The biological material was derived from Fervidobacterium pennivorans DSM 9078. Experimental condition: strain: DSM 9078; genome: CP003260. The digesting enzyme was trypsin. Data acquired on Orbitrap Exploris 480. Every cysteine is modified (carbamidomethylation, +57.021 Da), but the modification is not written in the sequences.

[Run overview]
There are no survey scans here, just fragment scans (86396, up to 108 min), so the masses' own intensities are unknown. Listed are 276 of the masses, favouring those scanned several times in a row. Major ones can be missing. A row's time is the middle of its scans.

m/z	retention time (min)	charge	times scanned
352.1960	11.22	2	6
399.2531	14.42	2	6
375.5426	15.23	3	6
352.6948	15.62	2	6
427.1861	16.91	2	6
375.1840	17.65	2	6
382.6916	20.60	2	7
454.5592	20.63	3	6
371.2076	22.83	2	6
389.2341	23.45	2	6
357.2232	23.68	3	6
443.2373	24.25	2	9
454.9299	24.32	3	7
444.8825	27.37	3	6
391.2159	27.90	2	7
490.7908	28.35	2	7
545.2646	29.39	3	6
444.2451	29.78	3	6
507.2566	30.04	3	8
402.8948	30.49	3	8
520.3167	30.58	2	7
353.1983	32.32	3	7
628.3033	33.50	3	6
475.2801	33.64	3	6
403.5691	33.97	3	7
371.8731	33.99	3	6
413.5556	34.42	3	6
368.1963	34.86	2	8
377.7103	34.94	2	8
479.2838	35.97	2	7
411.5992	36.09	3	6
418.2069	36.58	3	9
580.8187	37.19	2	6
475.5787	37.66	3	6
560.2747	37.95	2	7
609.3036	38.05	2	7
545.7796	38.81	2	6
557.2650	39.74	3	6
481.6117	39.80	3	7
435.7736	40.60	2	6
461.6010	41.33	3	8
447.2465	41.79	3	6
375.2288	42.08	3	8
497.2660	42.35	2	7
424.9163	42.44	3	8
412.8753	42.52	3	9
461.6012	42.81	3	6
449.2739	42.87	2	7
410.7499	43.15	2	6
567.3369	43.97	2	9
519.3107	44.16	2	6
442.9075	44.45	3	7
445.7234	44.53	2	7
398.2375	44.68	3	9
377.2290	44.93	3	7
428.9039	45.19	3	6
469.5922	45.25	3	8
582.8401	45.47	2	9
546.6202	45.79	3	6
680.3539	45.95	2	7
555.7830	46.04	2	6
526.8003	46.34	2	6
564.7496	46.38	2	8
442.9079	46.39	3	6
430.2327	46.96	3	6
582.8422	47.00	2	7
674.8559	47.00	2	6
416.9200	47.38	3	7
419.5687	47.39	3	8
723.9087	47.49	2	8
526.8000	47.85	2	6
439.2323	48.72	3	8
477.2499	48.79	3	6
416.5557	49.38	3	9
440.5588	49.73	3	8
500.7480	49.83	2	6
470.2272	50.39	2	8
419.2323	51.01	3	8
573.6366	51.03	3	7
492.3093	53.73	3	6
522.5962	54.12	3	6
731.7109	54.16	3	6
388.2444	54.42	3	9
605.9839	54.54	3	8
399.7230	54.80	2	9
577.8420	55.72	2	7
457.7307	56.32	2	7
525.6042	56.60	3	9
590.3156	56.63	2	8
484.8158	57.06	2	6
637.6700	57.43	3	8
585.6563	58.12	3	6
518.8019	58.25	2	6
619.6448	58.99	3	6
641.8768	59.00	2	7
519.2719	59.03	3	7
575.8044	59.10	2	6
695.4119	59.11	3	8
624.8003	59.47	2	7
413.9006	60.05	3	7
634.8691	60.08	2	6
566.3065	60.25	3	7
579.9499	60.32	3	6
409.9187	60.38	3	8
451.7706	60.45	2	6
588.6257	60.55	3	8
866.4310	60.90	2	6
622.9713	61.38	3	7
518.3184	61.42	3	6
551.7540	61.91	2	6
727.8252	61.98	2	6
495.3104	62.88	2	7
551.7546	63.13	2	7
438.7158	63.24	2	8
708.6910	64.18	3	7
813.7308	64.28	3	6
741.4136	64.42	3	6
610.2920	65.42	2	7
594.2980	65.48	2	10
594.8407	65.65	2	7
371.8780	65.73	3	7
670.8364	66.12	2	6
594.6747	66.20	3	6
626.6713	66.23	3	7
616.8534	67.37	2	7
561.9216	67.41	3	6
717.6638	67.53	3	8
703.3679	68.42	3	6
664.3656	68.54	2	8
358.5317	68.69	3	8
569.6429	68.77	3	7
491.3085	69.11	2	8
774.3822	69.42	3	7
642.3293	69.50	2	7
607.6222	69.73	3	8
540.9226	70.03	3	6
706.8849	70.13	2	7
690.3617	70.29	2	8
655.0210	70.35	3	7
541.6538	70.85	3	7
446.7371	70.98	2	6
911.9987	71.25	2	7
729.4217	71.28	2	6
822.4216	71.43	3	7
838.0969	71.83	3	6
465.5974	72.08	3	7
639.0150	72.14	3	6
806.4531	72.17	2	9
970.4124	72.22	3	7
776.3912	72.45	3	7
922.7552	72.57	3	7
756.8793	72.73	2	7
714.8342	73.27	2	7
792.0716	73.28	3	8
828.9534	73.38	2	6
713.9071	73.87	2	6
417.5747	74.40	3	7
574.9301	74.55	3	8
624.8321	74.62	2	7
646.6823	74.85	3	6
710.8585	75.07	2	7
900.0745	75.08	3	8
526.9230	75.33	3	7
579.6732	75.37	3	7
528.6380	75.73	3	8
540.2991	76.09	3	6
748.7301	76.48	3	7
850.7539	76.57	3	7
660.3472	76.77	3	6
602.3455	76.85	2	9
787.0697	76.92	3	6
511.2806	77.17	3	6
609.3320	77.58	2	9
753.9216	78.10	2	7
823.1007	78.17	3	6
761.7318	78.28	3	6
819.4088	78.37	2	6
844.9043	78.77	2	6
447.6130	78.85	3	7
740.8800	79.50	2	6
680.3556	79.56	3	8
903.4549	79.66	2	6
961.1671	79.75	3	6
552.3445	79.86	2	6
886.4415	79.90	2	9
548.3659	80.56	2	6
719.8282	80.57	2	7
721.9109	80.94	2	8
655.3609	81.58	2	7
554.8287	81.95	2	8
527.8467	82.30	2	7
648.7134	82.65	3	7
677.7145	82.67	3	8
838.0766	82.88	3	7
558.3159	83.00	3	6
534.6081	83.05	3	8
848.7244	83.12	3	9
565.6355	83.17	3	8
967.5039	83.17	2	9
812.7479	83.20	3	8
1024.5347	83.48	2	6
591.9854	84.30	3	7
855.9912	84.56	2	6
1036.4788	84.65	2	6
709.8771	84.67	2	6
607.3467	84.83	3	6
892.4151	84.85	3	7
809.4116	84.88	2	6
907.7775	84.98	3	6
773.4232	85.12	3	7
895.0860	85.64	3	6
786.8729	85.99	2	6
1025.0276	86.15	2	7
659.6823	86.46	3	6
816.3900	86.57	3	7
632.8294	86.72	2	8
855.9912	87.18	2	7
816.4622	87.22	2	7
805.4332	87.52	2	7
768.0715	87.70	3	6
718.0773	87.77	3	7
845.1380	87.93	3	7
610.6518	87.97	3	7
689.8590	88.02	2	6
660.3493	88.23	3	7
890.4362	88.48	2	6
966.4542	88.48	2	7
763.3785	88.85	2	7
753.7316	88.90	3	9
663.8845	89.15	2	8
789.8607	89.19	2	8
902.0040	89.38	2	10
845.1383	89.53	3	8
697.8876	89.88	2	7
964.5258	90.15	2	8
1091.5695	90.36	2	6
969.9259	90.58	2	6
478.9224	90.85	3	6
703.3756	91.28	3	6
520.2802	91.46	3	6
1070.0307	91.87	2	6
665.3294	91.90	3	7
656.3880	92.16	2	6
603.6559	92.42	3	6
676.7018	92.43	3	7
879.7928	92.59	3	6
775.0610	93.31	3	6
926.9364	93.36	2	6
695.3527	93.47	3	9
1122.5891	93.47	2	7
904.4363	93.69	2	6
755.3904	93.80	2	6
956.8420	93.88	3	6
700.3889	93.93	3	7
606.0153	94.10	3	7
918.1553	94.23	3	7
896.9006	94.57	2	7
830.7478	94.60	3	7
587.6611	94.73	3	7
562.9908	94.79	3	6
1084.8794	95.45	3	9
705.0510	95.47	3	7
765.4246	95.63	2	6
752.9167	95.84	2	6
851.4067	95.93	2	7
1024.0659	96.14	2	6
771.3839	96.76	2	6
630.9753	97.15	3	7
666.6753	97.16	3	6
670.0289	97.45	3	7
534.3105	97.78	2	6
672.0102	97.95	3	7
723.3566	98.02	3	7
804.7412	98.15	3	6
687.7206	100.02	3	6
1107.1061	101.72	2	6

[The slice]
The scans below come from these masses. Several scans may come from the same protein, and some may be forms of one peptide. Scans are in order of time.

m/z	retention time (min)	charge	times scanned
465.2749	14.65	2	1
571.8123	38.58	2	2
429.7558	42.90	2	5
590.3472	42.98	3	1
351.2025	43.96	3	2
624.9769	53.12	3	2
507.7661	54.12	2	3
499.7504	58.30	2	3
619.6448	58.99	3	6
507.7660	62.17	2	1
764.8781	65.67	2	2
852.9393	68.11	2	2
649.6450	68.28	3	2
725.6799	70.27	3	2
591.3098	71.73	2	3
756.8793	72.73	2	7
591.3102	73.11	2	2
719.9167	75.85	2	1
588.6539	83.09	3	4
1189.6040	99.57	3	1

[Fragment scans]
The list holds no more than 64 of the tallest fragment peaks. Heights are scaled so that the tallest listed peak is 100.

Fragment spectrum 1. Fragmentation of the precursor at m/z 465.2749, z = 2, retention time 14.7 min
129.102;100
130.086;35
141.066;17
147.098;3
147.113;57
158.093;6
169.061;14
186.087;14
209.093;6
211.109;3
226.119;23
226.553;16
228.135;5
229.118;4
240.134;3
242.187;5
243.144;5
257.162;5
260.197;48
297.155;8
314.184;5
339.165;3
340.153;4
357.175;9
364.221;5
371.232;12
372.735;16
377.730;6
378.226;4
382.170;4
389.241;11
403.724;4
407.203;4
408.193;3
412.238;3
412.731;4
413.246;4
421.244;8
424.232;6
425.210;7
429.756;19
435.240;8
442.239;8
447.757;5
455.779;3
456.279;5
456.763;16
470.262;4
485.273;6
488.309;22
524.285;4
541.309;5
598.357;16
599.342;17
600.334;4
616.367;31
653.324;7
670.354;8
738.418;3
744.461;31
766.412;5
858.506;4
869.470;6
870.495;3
Candidate: ANKQVELK (confidence 99%)
Peak assignments:
- 147.113: y1
- 260.197: y2
- 389.241: y3
- 488.309: y4
- 616.367: y5
- 744.461: y6
- 372.735: y6²⁺
- 858.506: y7
- 429.756: y7²⁺
- 186.087: b2
- 314.184: b3
- 442.239: b4
- 541.309: b5
- 670.354: b6
- 129.102: y1-H2O
- 130.086: y1-NH3
- 242.187: y2-H2O
- 371.232: y3-H2O
- 598.357: y5-H2O
- 599.342: y5-NH3
- 364.221: y6-NH3²⁺
- 421.244: y7-NH3²⁺
- 169.061: b2-NH3
- 297.155: b3-NH3
- 424.232: b4-H2O
- 425.210: b4-NH3
- 524.285: b5-NH3
- 653.324: b6-NH3
- 766.412: b7-NH3
- 158.093: a2
- 456.763: precursor-NH3²⁺
- 211.109: int VE-H2O
- 228.135: int QV
- 229.118: int VE
- 243.144: int NK
- 257.162: int KQ
- 339.165: int QVE-H2O
- 357.175: int QVE
- 470.262: int QVEL
- 485.273: int KQVE

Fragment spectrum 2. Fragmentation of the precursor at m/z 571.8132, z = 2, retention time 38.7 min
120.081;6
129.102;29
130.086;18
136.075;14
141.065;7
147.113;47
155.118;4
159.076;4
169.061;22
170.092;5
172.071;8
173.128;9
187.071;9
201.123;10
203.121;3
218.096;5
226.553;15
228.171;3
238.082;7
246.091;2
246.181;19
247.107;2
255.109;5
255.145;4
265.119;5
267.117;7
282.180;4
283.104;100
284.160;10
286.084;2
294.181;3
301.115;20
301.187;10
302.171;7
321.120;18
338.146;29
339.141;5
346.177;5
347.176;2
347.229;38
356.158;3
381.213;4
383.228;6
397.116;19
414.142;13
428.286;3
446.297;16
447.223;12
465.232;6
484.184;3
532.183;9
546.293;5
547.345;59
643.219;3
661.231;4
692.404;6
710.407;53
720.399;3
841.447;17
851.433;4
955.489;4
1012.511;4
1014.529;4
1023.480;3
Candidate: KGNSYVISFK (confidence 90%)
Peak assignments:
- 147.113: y1
- 294.181: y2
- 381.213: y3
- 1014.529: y9
- 129.102: y1-H2O
- 130.086: y1-NH3
- 267.117: b5-NH3²⁺
- 120.081: imm. F
- 136.075: imm. Y
Further peaks fit a co-eluting peptide: EGNMYTVTVK, charge 2, m/z 571.28; its peaks: b2 187.071, y2 246.181, b3 301.115, y3 347.229, y4 446.297, y5 547.345, y6 710.407, y7 841.447, y8 955.489, y9 1012.511

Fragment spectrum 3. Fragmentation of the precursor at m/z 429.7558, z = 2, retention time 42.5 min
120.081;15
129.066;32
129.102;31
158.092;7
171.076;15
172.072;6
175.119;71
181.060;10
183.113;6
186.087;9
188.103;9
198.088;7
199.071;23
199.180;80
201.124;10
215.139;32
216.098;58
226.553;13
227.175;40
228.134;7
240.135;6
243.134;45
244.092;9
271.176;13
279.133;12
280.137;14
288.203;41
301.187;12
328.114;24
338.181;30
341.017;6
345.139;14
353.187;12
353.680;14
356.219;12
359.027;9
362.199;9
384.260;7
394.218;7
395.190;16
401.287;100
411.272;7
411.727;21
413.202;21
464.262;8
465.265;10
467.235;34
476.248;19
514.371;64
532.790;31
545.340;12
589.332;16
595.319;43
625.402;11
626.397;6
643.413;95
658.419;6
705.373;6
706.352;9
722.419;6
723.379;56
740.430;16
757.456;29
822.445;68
Candidate: TNELLLR (confidence 99%)
Peak assignments:
- 175.119: y1
- 288.203: y2
- 401.287: y3
- 514.371: y4
- 643.413: y5
- 757.456: y6
- 216.098: b2
- 345.139: b3
- 158.092: y1-NH3
- 271.176: y2-NH3
- 384.260: y3-NH3
- 625.402: y5-H2O
- 740.430: y6-NH3
- 198.088: b2-H2O
- 199.071: b2-NH3
- 328.114: b3-NH3
- 188.103: a2
- 356.219: int ELL

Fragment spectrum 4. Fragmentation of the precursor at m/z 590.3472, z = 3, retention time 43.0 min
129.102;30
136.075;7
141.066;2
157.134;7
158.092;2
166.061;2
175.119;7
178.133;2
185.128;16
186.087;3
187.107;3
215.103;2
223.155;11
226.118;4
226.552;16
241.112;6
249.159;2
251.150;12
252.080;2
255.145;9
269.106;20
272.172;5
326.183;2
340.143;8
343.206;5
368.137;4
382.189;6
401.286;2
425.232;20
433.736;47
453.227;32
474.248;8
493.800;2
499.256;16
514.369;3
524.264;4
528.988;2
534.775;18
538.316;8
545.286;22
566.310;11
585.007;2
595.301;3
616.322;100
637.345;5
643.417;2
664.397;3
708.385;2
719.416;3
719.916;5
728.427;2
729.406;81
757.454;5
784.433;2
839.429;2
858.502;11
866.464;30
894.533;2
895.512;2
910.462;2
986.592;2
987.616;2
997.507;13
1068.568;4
Compared with scan 3, the neutral mass is about 910.52 Da heavier. Recurring here: scan 3's y1, y3, y4, y5 and y6.
Candidate: ANKQVELKTNELLLR (confidence 90%)
Peak assignments:
- 175.119: y1
- 401.286: y3
- 514.369: y4
- 643.417: y5
- 757.454: y6
- 858.502: y7
- 986.592: y8
- 493.800: y8²⁺
- 664.397: y11²⁺
- 728.427: y12²⁺
- 186.087: b2
- 719.416: y12-H2O²⁺
- 719.916: y12-NH3²⁺
- 158.092: a2
Further peaks fit a co-eluting peptide: IAMHIAAMAPR, charge 2, m/z 591.32; its peaks: b2 185.128, y2 272.172, y3 343.206, b4 453.227, y4 474.248, y5 545.286, b5 566.310, y6 616.322, b6 637.345, b7 708.385, y7 729.406, b8 839.429, y8 866.464, b9 910.462, y9 997.507

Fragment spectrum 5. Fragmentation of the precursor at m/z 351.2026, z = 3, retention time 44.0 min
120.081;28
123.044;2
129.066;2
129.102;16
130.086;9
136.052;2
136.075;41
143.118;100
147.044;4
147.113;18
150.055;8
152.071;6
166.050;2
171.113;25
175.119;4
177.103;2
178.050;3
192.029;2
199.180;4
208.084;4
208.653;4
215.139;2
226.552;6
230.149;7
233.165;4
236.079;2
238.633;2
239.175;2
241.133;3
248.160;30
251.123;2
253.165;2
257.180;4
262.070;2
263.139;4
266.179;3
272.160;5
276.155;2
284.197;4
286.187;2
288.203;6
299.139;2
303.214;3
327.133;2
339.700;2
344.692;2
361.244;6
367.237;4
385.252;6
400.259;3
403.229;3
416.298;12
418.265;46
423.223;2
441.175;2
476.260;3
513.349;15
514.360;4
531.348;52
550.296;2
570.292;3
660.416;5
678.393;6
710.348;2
Candidate: YIFDPKIR (confidence 35%)
Peak assignments:
- 175.119: y1
- 288.203: y2
- 416.298: y3
- 208.653: y3²⁺
- 513.349: y4
- 257.180: y4²⁺
- 120.081: imm. F
- 136.075: imm. Y

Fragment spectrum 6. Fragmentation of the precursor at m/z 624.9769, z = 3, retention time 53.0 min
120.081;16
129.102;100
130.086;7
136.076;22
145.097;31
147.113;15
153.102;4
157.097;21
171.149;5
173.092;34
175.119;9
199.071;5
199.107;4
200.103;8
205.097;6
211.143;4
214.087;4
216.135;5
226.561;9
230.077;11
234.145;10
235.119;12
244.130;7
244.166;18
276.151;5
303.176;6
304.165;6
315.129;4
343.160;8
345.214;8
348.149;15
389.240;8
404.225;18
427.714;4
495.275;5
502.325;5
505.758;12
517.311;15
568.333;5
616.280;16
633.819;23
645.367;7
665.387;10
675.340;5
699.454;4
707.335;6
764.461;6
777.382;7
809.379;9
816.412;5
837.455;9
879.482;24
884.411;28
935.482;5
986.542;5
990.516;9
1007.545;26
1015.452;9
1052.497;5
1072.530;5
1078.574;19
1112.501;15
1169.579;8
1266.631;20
Candidate: GVVGFM(+15.99)PPHLQTTEESK (confidence 99%)
Peak assignments:
- 147.113: y1
- 234.145: y2
- 1072.530: y9
- 1169.579: y10
- 1266.631: y11
- 633.819: y11²⁺
- 707.335: y12²⁺
- 809.379: y14²⁺
- 157.097: b2
- 130.086: y1-NH3
- 216.135: y2-H2O
- 173.092: y3-H2O²⁺
- 675.340: y12-CH4SO²⁺
- 777.382: y14-CH4SO²⁺
- 129.102: a2
- 304.165: int VGF
- 120.081: imm. F

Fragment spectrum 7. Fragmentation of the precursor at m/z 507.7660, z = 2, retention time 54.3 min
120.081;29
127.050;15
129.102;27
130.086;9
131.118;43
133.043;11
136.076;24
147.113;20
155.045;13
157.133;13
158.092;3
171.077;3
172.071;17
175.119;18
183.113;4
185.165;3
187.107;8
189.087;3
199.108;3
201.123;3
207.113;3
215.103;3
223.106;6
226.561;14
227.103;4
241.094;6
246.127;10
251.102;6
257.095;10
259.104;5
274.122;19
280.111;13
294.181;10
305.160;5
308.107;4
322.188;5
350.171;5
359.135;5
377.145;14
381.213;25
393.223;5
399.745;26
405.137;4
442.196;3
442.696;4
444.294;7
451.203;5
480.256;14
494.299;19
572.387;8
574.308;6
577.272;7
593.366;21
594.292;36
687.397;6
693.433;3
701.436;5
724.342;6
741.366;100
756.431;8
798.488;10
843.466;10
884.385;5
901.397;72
Against scan 2, this peptide measures about 128.09 Da lighter. The peaks in common include scan 2's y1, y2 and y3.
Candidate: GNSYVISFK (confidence 99%)
Peak assignments:
- 147.113: y1
- 294.181: y2
- 381.213: y3
- 494.299: y4
- 593.366: y5
- 756.431: y6
- 843.466: y7
- 172.071: b2
- 259.104: b3
- 129.102: y1-H2O
- 130.086: y1-NH3
- 155.045: b2-NH3
- 241.094: b3-H2O
- 405.137: b4-NH3
- 350.171: int SYV
- 120.081: imm. F
- 136.076: imm. Y
Further peaks fit a co-eluting peptide: ICFNSAFR, charge 2, m/z 507.74; its peaks: y1 175.119, b2 274.122, y2 322.188, y3 393.223, y4 480.256, y6 741.366, y7 901.397

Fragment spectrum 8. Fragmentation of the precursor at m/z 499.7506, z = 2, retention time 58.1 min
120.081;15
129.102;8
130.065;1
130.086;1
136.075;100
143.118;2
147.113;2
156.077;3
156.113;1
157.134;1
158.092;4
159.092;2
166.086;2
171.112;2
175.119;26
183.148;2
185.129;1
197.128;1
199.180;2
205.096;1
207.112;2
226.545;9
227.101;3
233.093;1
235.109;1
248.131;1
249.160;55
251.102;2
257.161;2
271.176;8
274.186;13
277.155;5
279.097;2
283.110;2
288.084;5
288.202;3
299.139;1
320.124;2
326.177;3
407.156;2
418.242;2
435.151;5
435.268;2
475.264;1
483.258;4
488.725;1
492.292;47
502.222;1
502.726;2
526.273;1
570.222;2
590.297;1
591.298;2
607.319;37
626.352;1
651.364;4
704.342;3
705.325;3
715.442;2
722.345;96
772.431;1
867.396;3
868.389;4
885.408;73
Candidate: IYDDGFLR (confidence 99%)
Peak assignments:
- 175.119: y1
- 288.202: y2
- 435.268: y3
- 492.292: y4
- 607.319: y5
- 722.345: y6
- 885.408: y7
- 277.155: b2
- 158.092: y1-NH3
- 271.176: y2-NH3
- 418.242: y3-NH3
- 475.264: y4-NH3
- 590.297: y5-NH3
- 705.325: y6-NH3
- 867.396: y7-H2O
- 868.389: y7-NH3
- 249.160: a2
- 205.096: int GF
- 251.102: int YD-CO
- 279.097: int YD
- 288.084: int DDG
- 320.124: int DGF
- 435.151: int DDGF
- 120.081: imm. F
- 136.075: imm. Y

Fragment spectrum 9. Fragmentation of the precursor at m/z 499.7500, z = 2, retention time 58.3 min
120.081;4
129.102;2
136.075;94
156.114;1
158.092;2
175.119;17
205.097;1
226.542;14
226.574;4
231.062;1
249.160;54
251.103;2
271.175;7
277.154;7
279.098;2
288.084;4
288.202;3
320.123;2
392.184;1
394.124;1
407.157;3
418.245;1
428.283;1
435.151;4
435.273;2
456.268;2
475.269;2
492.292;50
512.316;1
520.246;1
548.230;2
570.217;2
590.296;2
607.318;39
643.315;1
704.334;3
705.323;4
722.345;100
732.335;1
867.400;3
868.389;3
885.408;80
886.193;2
Same precursor as scan 8 and at about the same time. Recurring here: scan 8's b2, y1, y2, y3, y4, y5, y6 and y7.
Candidate: IYDDGFLR (confidence 99%)
Peak assignments:
- 175.119: y1
- 288.202: y2
- 435.273: y3
- 492.292: y4
- 607.318: y5
- 722.345: y6
- 885.408: y7
- 277.154: b2
- 392.184: b3
- 158.092: y1-NH3
- 271.175: y2-NH3
- 418.245: y3-NH3
- 475.269: y4-NH3
- 590.296: y5-NH3
- 704.334: y6-H2O
- 705.323: y6-NH3
- 867.400: y7-H2O
- 868.389: y7-NH3
- 249.160: a2
- 205.097: int GF
- 231.062: int DD
- 251.103: int YD-CO
- 279.098: int YD
- 288.084: int DDG
- 320.123: int DGF
- 394.124: int YDD
- 435.151: int DDGF
- 120.081: imm. F
- 136.075: imm. Y

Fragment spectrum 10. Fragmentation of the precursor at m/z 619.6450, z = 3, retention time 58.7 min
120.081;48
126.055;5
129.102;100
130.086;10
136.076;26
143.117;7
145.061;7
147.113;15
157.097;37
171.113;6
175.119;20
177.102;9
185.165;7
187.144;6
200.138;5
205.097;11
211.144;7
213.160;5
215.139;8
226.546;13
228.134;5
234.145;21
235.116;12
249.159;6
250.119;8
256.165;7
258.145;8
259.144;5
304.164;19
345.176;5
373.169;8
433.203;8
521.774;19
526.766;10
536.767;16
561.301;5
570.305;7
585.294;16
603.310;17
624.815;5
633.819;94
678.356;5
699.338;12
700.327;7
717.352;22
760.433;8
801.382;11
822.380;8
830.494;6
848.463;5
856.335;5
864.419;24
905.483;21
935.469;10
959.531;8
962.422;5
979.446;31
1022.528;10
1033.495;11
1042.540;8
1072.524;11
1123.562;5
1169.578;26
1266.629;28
Compared with scan 6, this peptide measures about 16.00 Da lighter. The peaks in common include that scan's b2, y1, y2, y9, y10, y11 and y11²⁺. Shifted by that mass, divided by the ion's charge: that scan's y12²⁺ to 699.338, y14²⁺ to 801.382.
Candidate: GVVGFMPPHLQTTEESK (confidence 99%)
Peak assignments:
- 147.113: y1
- 234.145: y2
- 822.380: y7
- 935.469: y8
- 1072.524: y9
- 536.767: y9²⁺
- 1169.578: y10
- 585.294: y10²⁺
- 1266.629: y11
- 633.819: y11²⁺
- 699.338: y12²⁺
- 801.382: y14²⁺
- 157.097: b2
- 256.165: b3
- 130.086: y1-NH3
- 345.176: y3-H2O
- 624.815: y11-H2O²⁺
- 129.102: a2
- 177.102: int GF-CO
- 205.097: int GF
- 304.164: int VGF
- 678.356: int PHLQTT
- 120.081: imm. F

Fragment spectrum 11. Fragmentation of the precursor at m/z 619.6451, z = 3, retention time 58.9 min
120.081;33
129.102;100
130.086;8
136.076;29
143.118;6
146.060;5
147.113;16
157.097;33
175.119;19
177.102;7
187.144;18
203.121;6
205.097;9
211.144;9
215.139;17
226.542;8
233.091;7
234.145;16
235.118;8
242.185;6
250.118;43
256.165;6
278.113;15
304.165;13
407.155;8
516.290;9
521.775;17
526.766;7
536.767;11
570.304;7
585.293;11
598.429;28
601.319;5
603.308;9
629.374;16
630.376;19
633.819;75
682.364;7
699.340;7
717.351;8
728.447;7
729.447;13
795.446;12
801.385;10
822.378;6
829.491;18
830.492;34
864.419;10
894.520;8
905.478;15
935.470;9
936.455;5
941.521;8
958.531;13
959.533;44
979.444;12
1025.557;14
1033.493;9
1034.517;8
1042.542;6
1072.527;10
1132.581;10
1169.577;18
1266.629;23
Same precursor as scan 10 and at about the same time. The peaks in common include scan 10's y9, y9²⁺, y10, y10²⁺, y11, y11²⁺, y12²⁺ and y14²⁺.
Candidate: GVVGFMPPHLQTTEESK (confidence 99%)
Peak assignments:
- 147.113: y1
- 234.145: y2
- 822.378: y7
- 935.470: y8
- 1072.527: y9
- 536.767: y9²⁺
- 1169.577: y10
- 585.293: y10²⁺
- 1266.629: y11
- 633.819: y11²⁺
- 699.340: y12²⁺
- 801.385: y14²⁺
- 157.097: b2
- 256.165: b3
- 130.086: y1-NH3
- 129.102: a2
- 304.165: int VGF
- 120.081: imm. F
Further peaks fit a co-eluting peptide: NYETVLNNIR, charge 2, m/z 618.32; its peaks: y1 175.119, b2 278.113, b3 407.155, y4 516.290, y5 629.374, y7 829.491, y8 958.531

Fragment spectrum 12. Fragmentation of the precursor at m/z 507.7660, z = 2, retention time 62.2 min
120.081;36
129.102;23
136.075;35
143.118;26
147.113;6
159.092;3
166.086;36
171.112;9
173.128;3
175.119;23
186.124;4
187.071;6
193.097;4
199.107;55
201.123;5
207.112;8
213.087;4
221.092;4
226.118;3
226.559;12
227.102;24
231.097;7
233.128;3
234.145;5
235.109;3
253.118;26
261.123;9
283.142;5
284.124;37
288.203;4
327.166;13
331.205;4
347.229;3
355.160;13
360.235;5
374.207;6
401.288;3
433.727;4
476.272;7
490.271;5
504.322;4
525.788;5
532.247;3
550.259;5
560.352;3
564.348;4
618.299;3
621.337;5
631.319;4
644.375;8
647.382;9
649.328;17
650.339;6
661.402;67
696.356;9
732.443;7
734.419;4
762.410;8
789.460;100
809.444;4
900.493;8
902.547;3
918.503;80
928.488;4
Candidate: KGNSYVISF (confidence 99%)
Peak assignments:
- 166.086: y1
- 253.118: y2
- 186.124: b2
- 550.259: b5
- 649.328: b6
- 762.410: b7
- 235.109: y2-H2O
- 283.142: b3-NH3
- 532.247: b5-H2O
- 631.319: b6-H2O
- 621.337: a6
- 734.419: a7
- 120.081: imm. F
- 136.075: imm. Y

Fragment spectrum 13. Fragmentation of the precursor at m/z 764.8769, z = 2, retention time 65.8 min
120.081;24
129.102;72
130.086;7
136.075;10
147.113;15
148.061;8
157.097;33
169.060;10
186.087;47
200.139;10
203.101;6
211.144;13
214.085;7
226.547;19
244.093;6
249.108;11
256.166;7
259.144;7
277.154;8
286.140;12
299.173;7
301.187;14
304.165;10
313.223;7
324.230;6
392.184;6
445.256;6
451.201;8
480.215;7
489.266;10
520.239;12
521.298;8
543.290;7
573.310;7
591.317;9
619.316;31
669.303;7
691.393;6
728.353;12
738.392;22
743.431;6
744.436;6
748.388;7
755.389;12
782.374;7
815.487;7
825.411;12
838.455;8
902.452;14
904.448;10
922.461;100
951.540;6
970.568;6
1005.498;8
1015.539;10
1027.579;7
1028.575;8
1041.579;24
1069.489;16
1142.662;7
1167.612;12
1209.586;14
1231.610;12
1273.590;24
Against scan 6, the neutral mass is about 344.17 Da lighter. Recurring here: that scan's b2. Moved by the same mass: scan 6's y9 to 728.353 (y6 here), y10 to 825.411 (y7 here), y11 to 922.461 (y8 here).
Candidate: GVVGFM(+15.99)PPHLQTTE (confidence 99%)
Peak assignments:
- 148.061: y1
- 249.108: y2
- 728.353: y6
- 825.411: y7
- 922.461: y8
- 1069.489: y9
- 1273.590: y11
- 157.097: b2
- 256.166: b3
- 904.448: y8-H2O
- 1005.498: y9-CH4SO
- 1209.586: y11-CH4SO
- 543.290: b6-CH4SO
- 129.102: a2
- 304.165: int VGF
- 445.256: int PPHL
- 451.201: int VGFM(+15.99)
- 573.310: int PPHLQ
- 120.081: imm. F

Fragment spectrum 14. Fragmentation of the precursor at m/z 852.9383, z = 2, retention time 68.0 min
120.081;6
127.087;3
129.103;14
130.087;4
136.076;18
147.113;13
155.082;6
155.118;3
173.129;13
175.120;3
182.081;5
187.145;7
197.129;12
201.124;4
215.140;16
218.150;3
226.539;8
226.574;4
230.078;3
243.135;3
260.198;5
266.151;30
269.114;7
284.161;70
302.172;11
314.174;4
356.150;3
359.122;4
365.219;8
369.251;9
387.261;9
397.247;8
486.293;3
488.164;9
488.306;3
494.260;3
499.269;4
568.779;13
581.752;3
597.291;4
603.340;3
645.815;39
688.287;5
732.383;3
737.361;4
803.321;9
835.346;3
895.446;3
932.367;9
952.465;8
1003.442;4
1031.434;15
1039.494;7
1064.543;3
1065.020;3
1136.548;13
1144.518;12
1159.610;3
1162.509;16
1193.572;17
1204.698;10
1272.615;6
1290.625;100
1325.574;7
Candidate: LTSIPGPSGYEDEVLK (confidence 99%)
Peak assignments:
- 147.113: y1
- 260.198: y2
- 488.306: y4
- 603.340: y5
- 732.383: y6
- 895.446: y7
- 952.465: y8
- 1039.494: y9
- 1136.548: y10
- 568.779: y10²⁺
- 1193.572: y11
- 597.291: y11²⁺
- 1290.625: y12
- 645.815: y12²⁺
- 215.140: b2
- 302.172: b3
- 129.103: y1-H2O
- 130.087: y1-NH3
- 1272.615: y12-H2O
- 737.361: y14-NH3²⁺
- 197.129: b2-H2O
- 284.161: b3-H2O
- 397.247: b4-H2O
- 187.145: a2
- 127.087: int PG-CO
- 155.082: int PG
- 173.129: int SI-CO
- 201.124: int SI
- 365.219: int IPGP
- 136.076: imm. Y

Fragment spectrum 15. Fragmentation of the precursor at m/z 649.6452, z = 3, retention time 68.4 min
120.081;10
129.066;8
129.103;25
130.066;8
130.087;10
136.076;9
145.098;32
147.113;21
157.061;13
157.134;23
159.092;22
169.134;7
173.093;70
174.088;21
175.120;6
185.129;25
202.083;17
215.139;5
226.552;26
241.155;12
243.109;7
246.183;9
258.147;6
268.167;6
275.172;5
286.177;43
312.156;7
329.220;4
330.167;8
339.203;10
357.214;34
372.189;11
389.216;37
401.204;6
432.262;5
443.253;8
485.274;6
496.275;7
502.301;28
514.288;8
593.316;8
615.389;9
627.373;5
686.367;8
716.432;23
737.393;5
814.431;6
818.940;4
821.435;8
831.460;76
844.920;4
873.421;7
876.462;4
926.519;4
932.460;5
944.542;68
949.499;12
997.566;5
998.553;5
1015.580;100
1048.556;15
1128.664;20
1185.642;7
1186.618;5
Candidate: NSGSETWHVQFNQWVK (confidence 98%)
Peak assignments:
- 147.113: y1
- 246.183: y2
- 432.262: y3
- 821.435: y6
- 949.499: y7
- 1048.556: y8
- 593.316: y9²⁺
- 844.920: y13²⁺
- 873.421: y14²⁺
- 202.083: b2
- 129.103: y1-H2O
- 130.087: y1-NH3
- 932.460: y7-NH3
- 174.088: a2
- 120.081: imm. F
- 159.092: imm. W

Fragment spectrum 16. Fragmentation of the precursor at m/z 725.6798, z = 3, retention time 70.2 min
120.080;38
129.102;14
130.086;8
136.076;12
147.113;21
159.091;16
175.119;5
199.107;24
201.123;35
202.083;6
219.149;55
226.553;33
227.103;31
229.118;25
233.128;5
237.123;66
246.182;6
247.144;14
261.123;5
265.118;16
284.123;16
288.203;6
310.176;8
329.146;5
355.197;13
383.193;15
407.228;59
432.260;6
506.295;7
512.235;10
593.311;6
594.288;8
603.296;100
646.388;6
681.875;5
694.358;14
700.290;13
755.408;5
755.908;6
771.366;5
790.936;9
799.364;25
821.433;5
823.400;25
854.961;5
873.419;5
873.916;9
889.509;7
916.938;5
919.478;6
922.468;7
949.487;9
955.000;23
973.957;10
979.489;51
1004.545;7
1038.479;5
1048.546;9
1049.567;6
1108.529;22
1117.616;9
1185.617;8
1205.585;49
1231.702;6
Against scan 15, the neutral mass is about 228.10 Da heavier. Recurring here: that scan's y1, y2, y3, y6, y7, y8, y9²⁺ and y14²⁺.
Candidate: VENSGSETWHVQFNQWVK (confidence 99%)
Peak assignments:
- 147.113: y1
- 246.182: y2
- 432.260: y3
- 821.433: y6
- 949.487: y7
- 1048.546: y8
- 1185.617: y9
- 593.311: y9²⁺
- 873.419: y14²⁺
- 916.938: y15²⁺
- 973.957: y16²⁺
- 1038.479: y17²⁺
- 229.118: b2
- 129.102: y1-H2O
- 130.086: y1-NH3
- 201.123: a2
- 120.080: imm. F
- 159.091: imm. W
- 873.916: y14²⁺ 13C
Further peaks fit a co-eluting peptide: FVPEGVEGMVPYK, charge 2, m/z 726.36; its peaks: b2 247.144, y2 310.176, y3 407.228, y4 506.295, y6 694.358, y7 823.400, y8 922.468, y9 979.489, y10 1108.529, y11 1205.585

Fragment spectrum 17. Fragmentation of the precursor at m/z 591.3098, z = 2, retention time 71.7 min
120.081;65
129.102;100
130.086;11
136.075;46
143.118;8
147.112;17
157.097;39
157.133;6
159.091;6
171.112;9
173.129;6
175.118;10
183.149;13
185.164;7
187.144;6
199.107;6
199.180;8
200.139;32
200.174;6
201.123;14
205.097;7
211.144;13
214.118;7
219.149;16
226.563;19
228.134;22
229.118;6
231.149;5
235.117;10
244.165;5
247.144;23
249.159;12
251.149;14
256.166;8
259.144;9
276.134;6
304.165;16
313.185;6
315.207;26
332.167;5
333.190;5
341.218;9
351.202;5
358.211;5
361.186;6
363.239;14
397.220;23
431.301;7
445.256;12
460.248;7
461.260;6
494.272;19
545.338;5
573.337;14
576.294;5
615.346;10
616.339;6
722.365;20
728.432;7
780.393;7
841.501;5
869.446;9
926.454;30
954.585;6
Compared with scan 10, this peptide measures about 675.31 Da lighter. The peaks in common include scan 10's b2 and b3. Moved by the same mass: that scan's y9 to 397.220 (y3 here), y10 to 494.272 (y4 here).
Candidate: GVVGFMPPHLQ (confidence 99%)
Peak assignments:
- 397.220: y3
- 494.272: y4
- 722.365: y6
- 926.454: y8
- 157.097: b2
- 256.166: b3
- 313.185: b4
- 129.102: a2
- 304.165: int VGF
- 445.256: int PPHL
- 120.081: imm. F

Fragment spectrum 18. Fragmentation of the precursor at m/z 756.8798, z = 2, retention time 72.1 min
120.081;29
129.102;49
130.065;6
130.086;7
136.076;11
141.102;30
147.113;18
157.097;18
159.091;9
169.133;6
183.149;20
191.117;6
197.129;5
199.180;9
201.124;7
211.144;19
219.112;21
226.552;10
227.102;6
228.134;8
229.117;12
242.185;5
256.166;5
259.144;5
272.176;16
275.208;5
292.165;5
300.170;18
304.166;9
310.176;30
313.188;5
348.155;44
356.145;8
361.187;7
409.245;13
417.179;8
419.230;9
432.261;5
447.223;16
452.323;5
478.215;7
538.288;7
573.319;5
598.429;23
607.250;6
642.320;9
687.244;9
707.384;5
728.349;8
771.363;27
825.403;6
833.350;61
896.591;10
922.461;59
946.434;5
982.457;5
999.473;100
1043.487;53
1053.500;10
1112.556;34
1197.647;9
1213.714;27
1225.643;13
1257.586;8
Against scan 13, the neutral mass is about 15.99 Da lighter. The peaks in common include that scan's b2, b3, y6 and y7. Shifted by that mass: that scan's y9 to 1053.500, y11 to 1257.586.
Candidate: GVVGFMPPHLQTTE (confidence 99%)
Peak assignments:
- 478.215: y4
- 728.349: y6
- 825.403: y7
- 1053.500: y9
- 1257.586: y11
- 157.097: b2
- 256.166: b3
- 313.188: b4
- 922.461: b9
- 129.102: a2
- 120.081: imm. F

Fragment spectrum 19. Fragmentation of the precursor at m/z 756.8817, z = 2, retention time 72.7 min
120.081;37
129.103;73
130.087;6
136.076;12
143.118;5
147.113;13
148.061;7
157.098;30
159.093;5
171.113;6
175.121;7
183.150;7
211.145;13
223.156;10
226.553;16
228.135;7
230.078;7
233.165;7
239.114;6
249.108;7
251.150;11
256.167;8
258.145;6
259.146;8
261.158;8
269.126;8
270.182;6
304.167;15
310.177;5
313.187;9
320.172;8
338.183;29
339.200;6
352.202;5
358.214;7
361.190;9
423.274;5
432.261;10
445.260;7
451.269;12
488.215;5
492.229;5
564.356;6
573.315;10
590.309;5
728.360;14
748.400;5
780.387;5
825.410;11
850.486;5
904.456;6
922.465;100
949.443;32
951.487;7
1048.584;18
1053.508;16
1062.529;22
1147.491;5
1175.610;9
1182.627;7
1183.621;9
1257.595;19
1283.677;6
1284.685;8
The same precursor as scan 18. The peaks in common include scan 18's b2, b3, b4, b9, y6, y7, y9 and y11.
Candidate: GVVGFMPPHLQTTE (confidence 99%)
Peak assignments:
- 148.061: y1
- 249.108: y2
- 728.360: y6
- 825.410: y7
- 1053.508: y9
- 1257.595: y11
- 157.098: b2
- 256.167: b3
- 313.187: b4
- 922.465: b9
- 904.456: b9-H2O
- 129.103: a2
- 223.156: int HL-CO
- 251.150: int HL
- 304.167: int VGF
- 445.260: int PPHL
- 573.315: int PPHLQ
- 120.081: imm. F

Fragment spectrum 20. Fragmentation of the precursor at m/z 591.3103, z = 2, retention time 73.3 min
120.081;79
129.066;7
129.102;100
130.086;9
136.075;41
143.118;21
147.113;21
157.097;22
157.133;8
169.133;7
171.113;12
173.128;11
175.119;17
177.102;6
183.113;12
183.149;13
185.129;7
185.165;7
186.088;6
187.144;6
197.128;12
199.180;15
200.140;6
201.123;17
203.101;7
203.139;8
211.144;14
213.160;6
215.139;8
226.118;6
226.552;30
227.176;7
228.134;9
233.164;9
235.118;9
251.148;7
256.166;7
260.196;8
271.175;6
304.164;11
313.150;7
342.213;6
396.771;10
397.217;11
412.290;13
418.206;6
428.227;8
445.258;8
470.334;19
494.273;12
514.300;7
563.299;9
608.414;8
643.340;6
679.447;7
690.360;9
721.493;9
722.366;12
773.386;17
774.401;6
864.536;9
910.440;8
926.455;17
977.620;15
Same precursor as scan 17, but 2 min later. The peaks in common include that scan's b2, b3, y3, y4, y6 and y8.
Candidate: GVVGFMPPHLQ (confidence 65%)
Peak assignments:
- 397.217: y3
- 494.273: y4
- 722.366: y6
- 926.455: y8
- 157.097: b2
- 256.166: b3
- 129.066: y1-H2O
- 129.102: a2
- 304.164: int VGF
- 445.258: int PPHL
- 120.081: imm. F

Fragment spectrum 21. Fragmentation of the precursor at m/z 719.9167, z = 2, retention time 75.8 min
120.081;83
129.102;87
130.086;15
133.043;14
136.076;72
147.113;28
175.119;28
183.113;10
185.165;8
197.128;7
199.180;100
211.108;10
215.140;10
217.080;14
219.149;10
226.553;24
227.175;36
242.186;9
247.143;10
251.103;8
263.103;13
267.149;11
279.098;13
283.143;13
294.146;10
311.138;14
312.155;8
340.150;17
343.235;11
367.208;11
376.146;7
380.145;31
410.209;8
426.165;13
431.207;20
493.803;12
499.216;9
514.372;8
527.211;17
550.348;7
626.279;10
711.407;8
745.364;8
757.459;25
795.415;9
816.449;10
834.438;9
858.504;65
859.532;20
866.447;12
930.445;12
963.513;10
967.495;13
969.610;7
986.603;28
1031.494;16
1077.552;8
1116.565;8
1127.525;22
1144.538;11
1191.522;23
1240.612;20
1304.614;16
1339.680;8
Compared with scan 4, the neutral mass is about 330.20 Da lighter. Recurring here: scan 4's y1, y4, y6, y7, y8 and y8²⁺.
Candidate: (-17.03)-QVELKTNELLLR (confidence 99%)
Peak assignments:
- 175.119: y1
- 514.372: y4
- 757.459: y6
- 858.504: y7
- 986.603: y8
- 493.803: y8²⁺
- 550.348: y9²⁺
- 211.108: b2
- 340.150: b3
- 183.113: a2
- 312.155: a3
- 711.407: precursor-NH3²⁺
Further peaks fit a co-eluting peptide: LLTDYFVICTANSNIHM(+15.99)K, charge 3, m/z 719.36; its peaks: y1 147.113, b2 227.175, y2 294.146, y3 431.207, y6 745.364, y8 930.445, y9 1031.494, y10 1191.522, y11 1304.614

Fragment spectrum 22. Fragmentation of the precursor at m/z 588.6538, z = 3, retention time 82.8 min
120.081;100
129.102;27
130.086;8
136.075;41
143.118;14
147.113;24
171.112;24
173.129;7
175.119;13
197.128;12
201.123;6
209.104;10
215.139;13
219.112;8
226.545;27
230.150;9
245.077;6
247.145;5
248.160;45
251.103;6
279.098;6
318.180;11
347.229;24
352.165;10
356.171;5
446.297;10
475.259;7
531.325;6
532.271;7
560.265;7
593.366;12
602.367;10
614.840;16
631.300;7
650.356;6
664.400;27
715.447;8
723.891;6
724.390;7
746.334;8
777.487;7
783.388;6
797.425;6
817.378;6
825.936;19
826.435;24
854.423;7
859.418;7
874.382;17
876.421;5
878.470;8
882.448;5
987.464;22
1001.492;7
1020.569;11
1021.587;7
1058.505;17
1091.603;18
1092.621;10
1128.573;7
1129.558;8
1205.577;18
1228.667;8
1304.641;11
Candidate: IGFFAHADQIAFVVTK (confidence 99%)
Peak assignments:
- 147.113: y1
- 248.160: y2
- 347.229: y3
- 446.297: y4
- 593.366: y5
- 664.400: y6
- 777.487: y7
- 1020.569: y9
- 1091.603: y10
- 1228.667: y11
- 614.840: y11²⁺
- 650.356: y12²⁺
- 723.891: y13²⁺
- 797.425: y14²⁺
- 825.936: y15²⁺
- 171.112: b2
- 318.180: b3
- 859.418: b8
- 987.464: b9
- 129.102: y1-H2O
- 130.086: y1-NH3
- 230.150: y2-H2O
- 215.139: y4-NH3²⁺
- 143.118: a2
- 173.129: int VT-CO
- 201.123: int VT
- 209.104: int AH
- 219.112: int FA
- 247.145: int FV
- 352.165: int GFF
- 356.171: int FAH
- 120.081: imm. F
- 724.390: y13²⁺ 13C
- 826.435: y15²⁺ 13C

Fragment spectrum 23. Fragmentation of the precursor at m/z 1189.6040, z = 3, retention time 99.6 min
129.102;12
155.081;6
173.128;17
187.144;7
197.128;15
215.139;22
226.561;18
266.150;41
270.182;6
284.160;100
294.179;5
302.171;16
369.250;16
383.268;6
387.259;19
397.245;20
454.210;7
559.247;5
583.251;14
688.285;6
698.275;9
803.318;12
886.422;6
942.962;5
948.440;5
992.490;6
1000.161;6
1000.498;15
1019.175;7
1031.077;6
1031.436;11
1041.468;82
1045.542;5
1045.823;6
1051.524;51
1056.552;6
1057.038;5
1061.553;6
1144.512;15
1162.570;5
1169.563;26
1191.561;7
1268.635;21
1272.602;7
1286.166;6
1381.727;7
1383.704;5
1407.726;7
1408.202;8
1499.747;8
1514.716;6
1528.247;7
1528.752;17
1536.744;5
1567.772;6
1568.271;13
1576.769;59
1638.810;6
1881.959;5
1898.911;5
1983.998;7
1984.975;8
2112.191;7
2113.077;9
Compared with scan 14, this peptide measures about 1861.93 Da heavier. Recurring here: scan 14's b2 and b3. Shifted by that mass, divided by the ion's charge: that scan's y10²⁺ to 1499.747 (y25²⁺ here), y11²⁺ to 1528.247 (y26²⁺ here), y12²⁺ to 1576.769 (y27²⁺ here).
Candidate: LTSIPGPSGYEDEVLKEIEQIVKPFVDECFK (confidence 99%)
Peak assignments:
- 294.179: y2
- 454.210: y3
- 583.251: y4
- 698.275: y5
- 1041.468: y8
- 1169.563: y9
- 1268.635: y10
- 1381.727: y11
- 1638.810: y13
- 1061.553: y17²⁺
- 1499.747: y25²⁺
- 1528.247: y26²⁺
- 1576.769: y27²⁺
- 215.139: b2
- 302.171: b3
- 129.102: y1-H2O
- 1567.772: y27-H2O²⁺
- 1568.271: y27-NH3²⁺
- 197.128: b2-H2O
- 284.160: b3-H2O
- 397.245: b4-H2O
- 187.144: a2
- 155.081: int PG
- 559.247: int PGPSGY
- 1528.752: y26²⁺ 13C

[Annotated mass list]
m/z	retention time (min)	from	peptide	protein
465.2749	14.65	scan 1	ANKQVELK	Peptidase family protein (H9UD29)
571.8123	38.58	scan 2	KGNSYVISFK	Beta-glucanase/beta-glucan synthetase (H9UAP7)
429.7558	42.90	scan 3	TNELLLR	Peptidase family protein (H9UD29)
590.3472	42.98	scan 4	ANKQVELKTNELLLR	Peptidase family protein (H9UD29)
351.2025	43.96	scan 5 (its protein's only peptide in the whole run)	YIFDPKIR (only a guess)	Uncharacterized protein (H9UDF7), if the peptide is right (rests on one peptide)
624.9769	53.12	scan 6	GVVGFM(+15.99)PPHLQTTEESK	Peptidase family protein (H9UD29)
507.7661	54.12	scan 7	GNSYVISFK	Beta-glucanase/beta-glucan synthetase (H9UAP7)
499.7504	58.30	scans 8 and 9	IYDDGFLR	Peptidase family protein (H9UD29)
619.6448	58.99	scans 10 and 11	GVVGFMPPHLQTTEESK	Peptidase family protein (H9UD29)
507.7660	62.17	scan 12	KGNSYVISF	Beta-glucanase/beta-glucan synthetase (H9UAP7)
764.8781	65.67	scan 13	GVVGFM(+15.99)PPHLQTTE	Peptidase family protein (H9UD29)
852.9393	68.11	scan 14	LTSIPGPSGYEDEVLK	Peptidase family protein (H9UD29)
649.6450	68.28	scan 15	NSGSETWHVQFNQWVK	Beta-glucanase/beta-glucan synthetase (H9UAP7)
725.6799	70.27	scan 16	VENSGSETWHVQFNQWVK	Beta-glucanase/beta-glucan synthetase (H9UAP7)
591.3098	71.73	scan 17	GVVGFMPPHLQ	Peptidase family protein (H9UD29)
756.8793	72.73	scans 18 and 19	GVVGFMPPHLQTTE	Peptidase family protein (H9UD29)
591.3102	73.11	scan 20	GVVGFMPPHLQ (uncertain)	Peptidase family protein (H9UD29), if the peptide is right
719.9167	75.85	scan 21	(-17.03)-QVELKTNELLLR	Peptidase family protein (H9UD29)
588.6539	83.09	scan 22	IGFFAHADQIAFVVTK	Peptidase family protein (H9UD29)
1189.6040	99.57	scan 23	LTSIPGPSGYEDEVLKEIEQIVKPFVDECFK	Peptidase family protein (H9UD29)

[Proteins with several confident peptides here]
- Scans 1, 3, 4, 6, 8, 9, 10, 11, 13, 14, 17, 18, 19, 21, 22 and 23: 11 peptides of Peptidase family protein (Ferpe_1345, H9UD29). These scans cover residues 2-47, 64-87 and 115-131 of its 358 residues. Scan 20 may belong here too.
- Scans 2, 7, 12, 15 and 16: 5 peptides of Beta-glucanase/beta-glucan synthetase (Ferpe_0450, H9UAP7). These scans cover residues 282-299 and 302-311 of its 387 residues.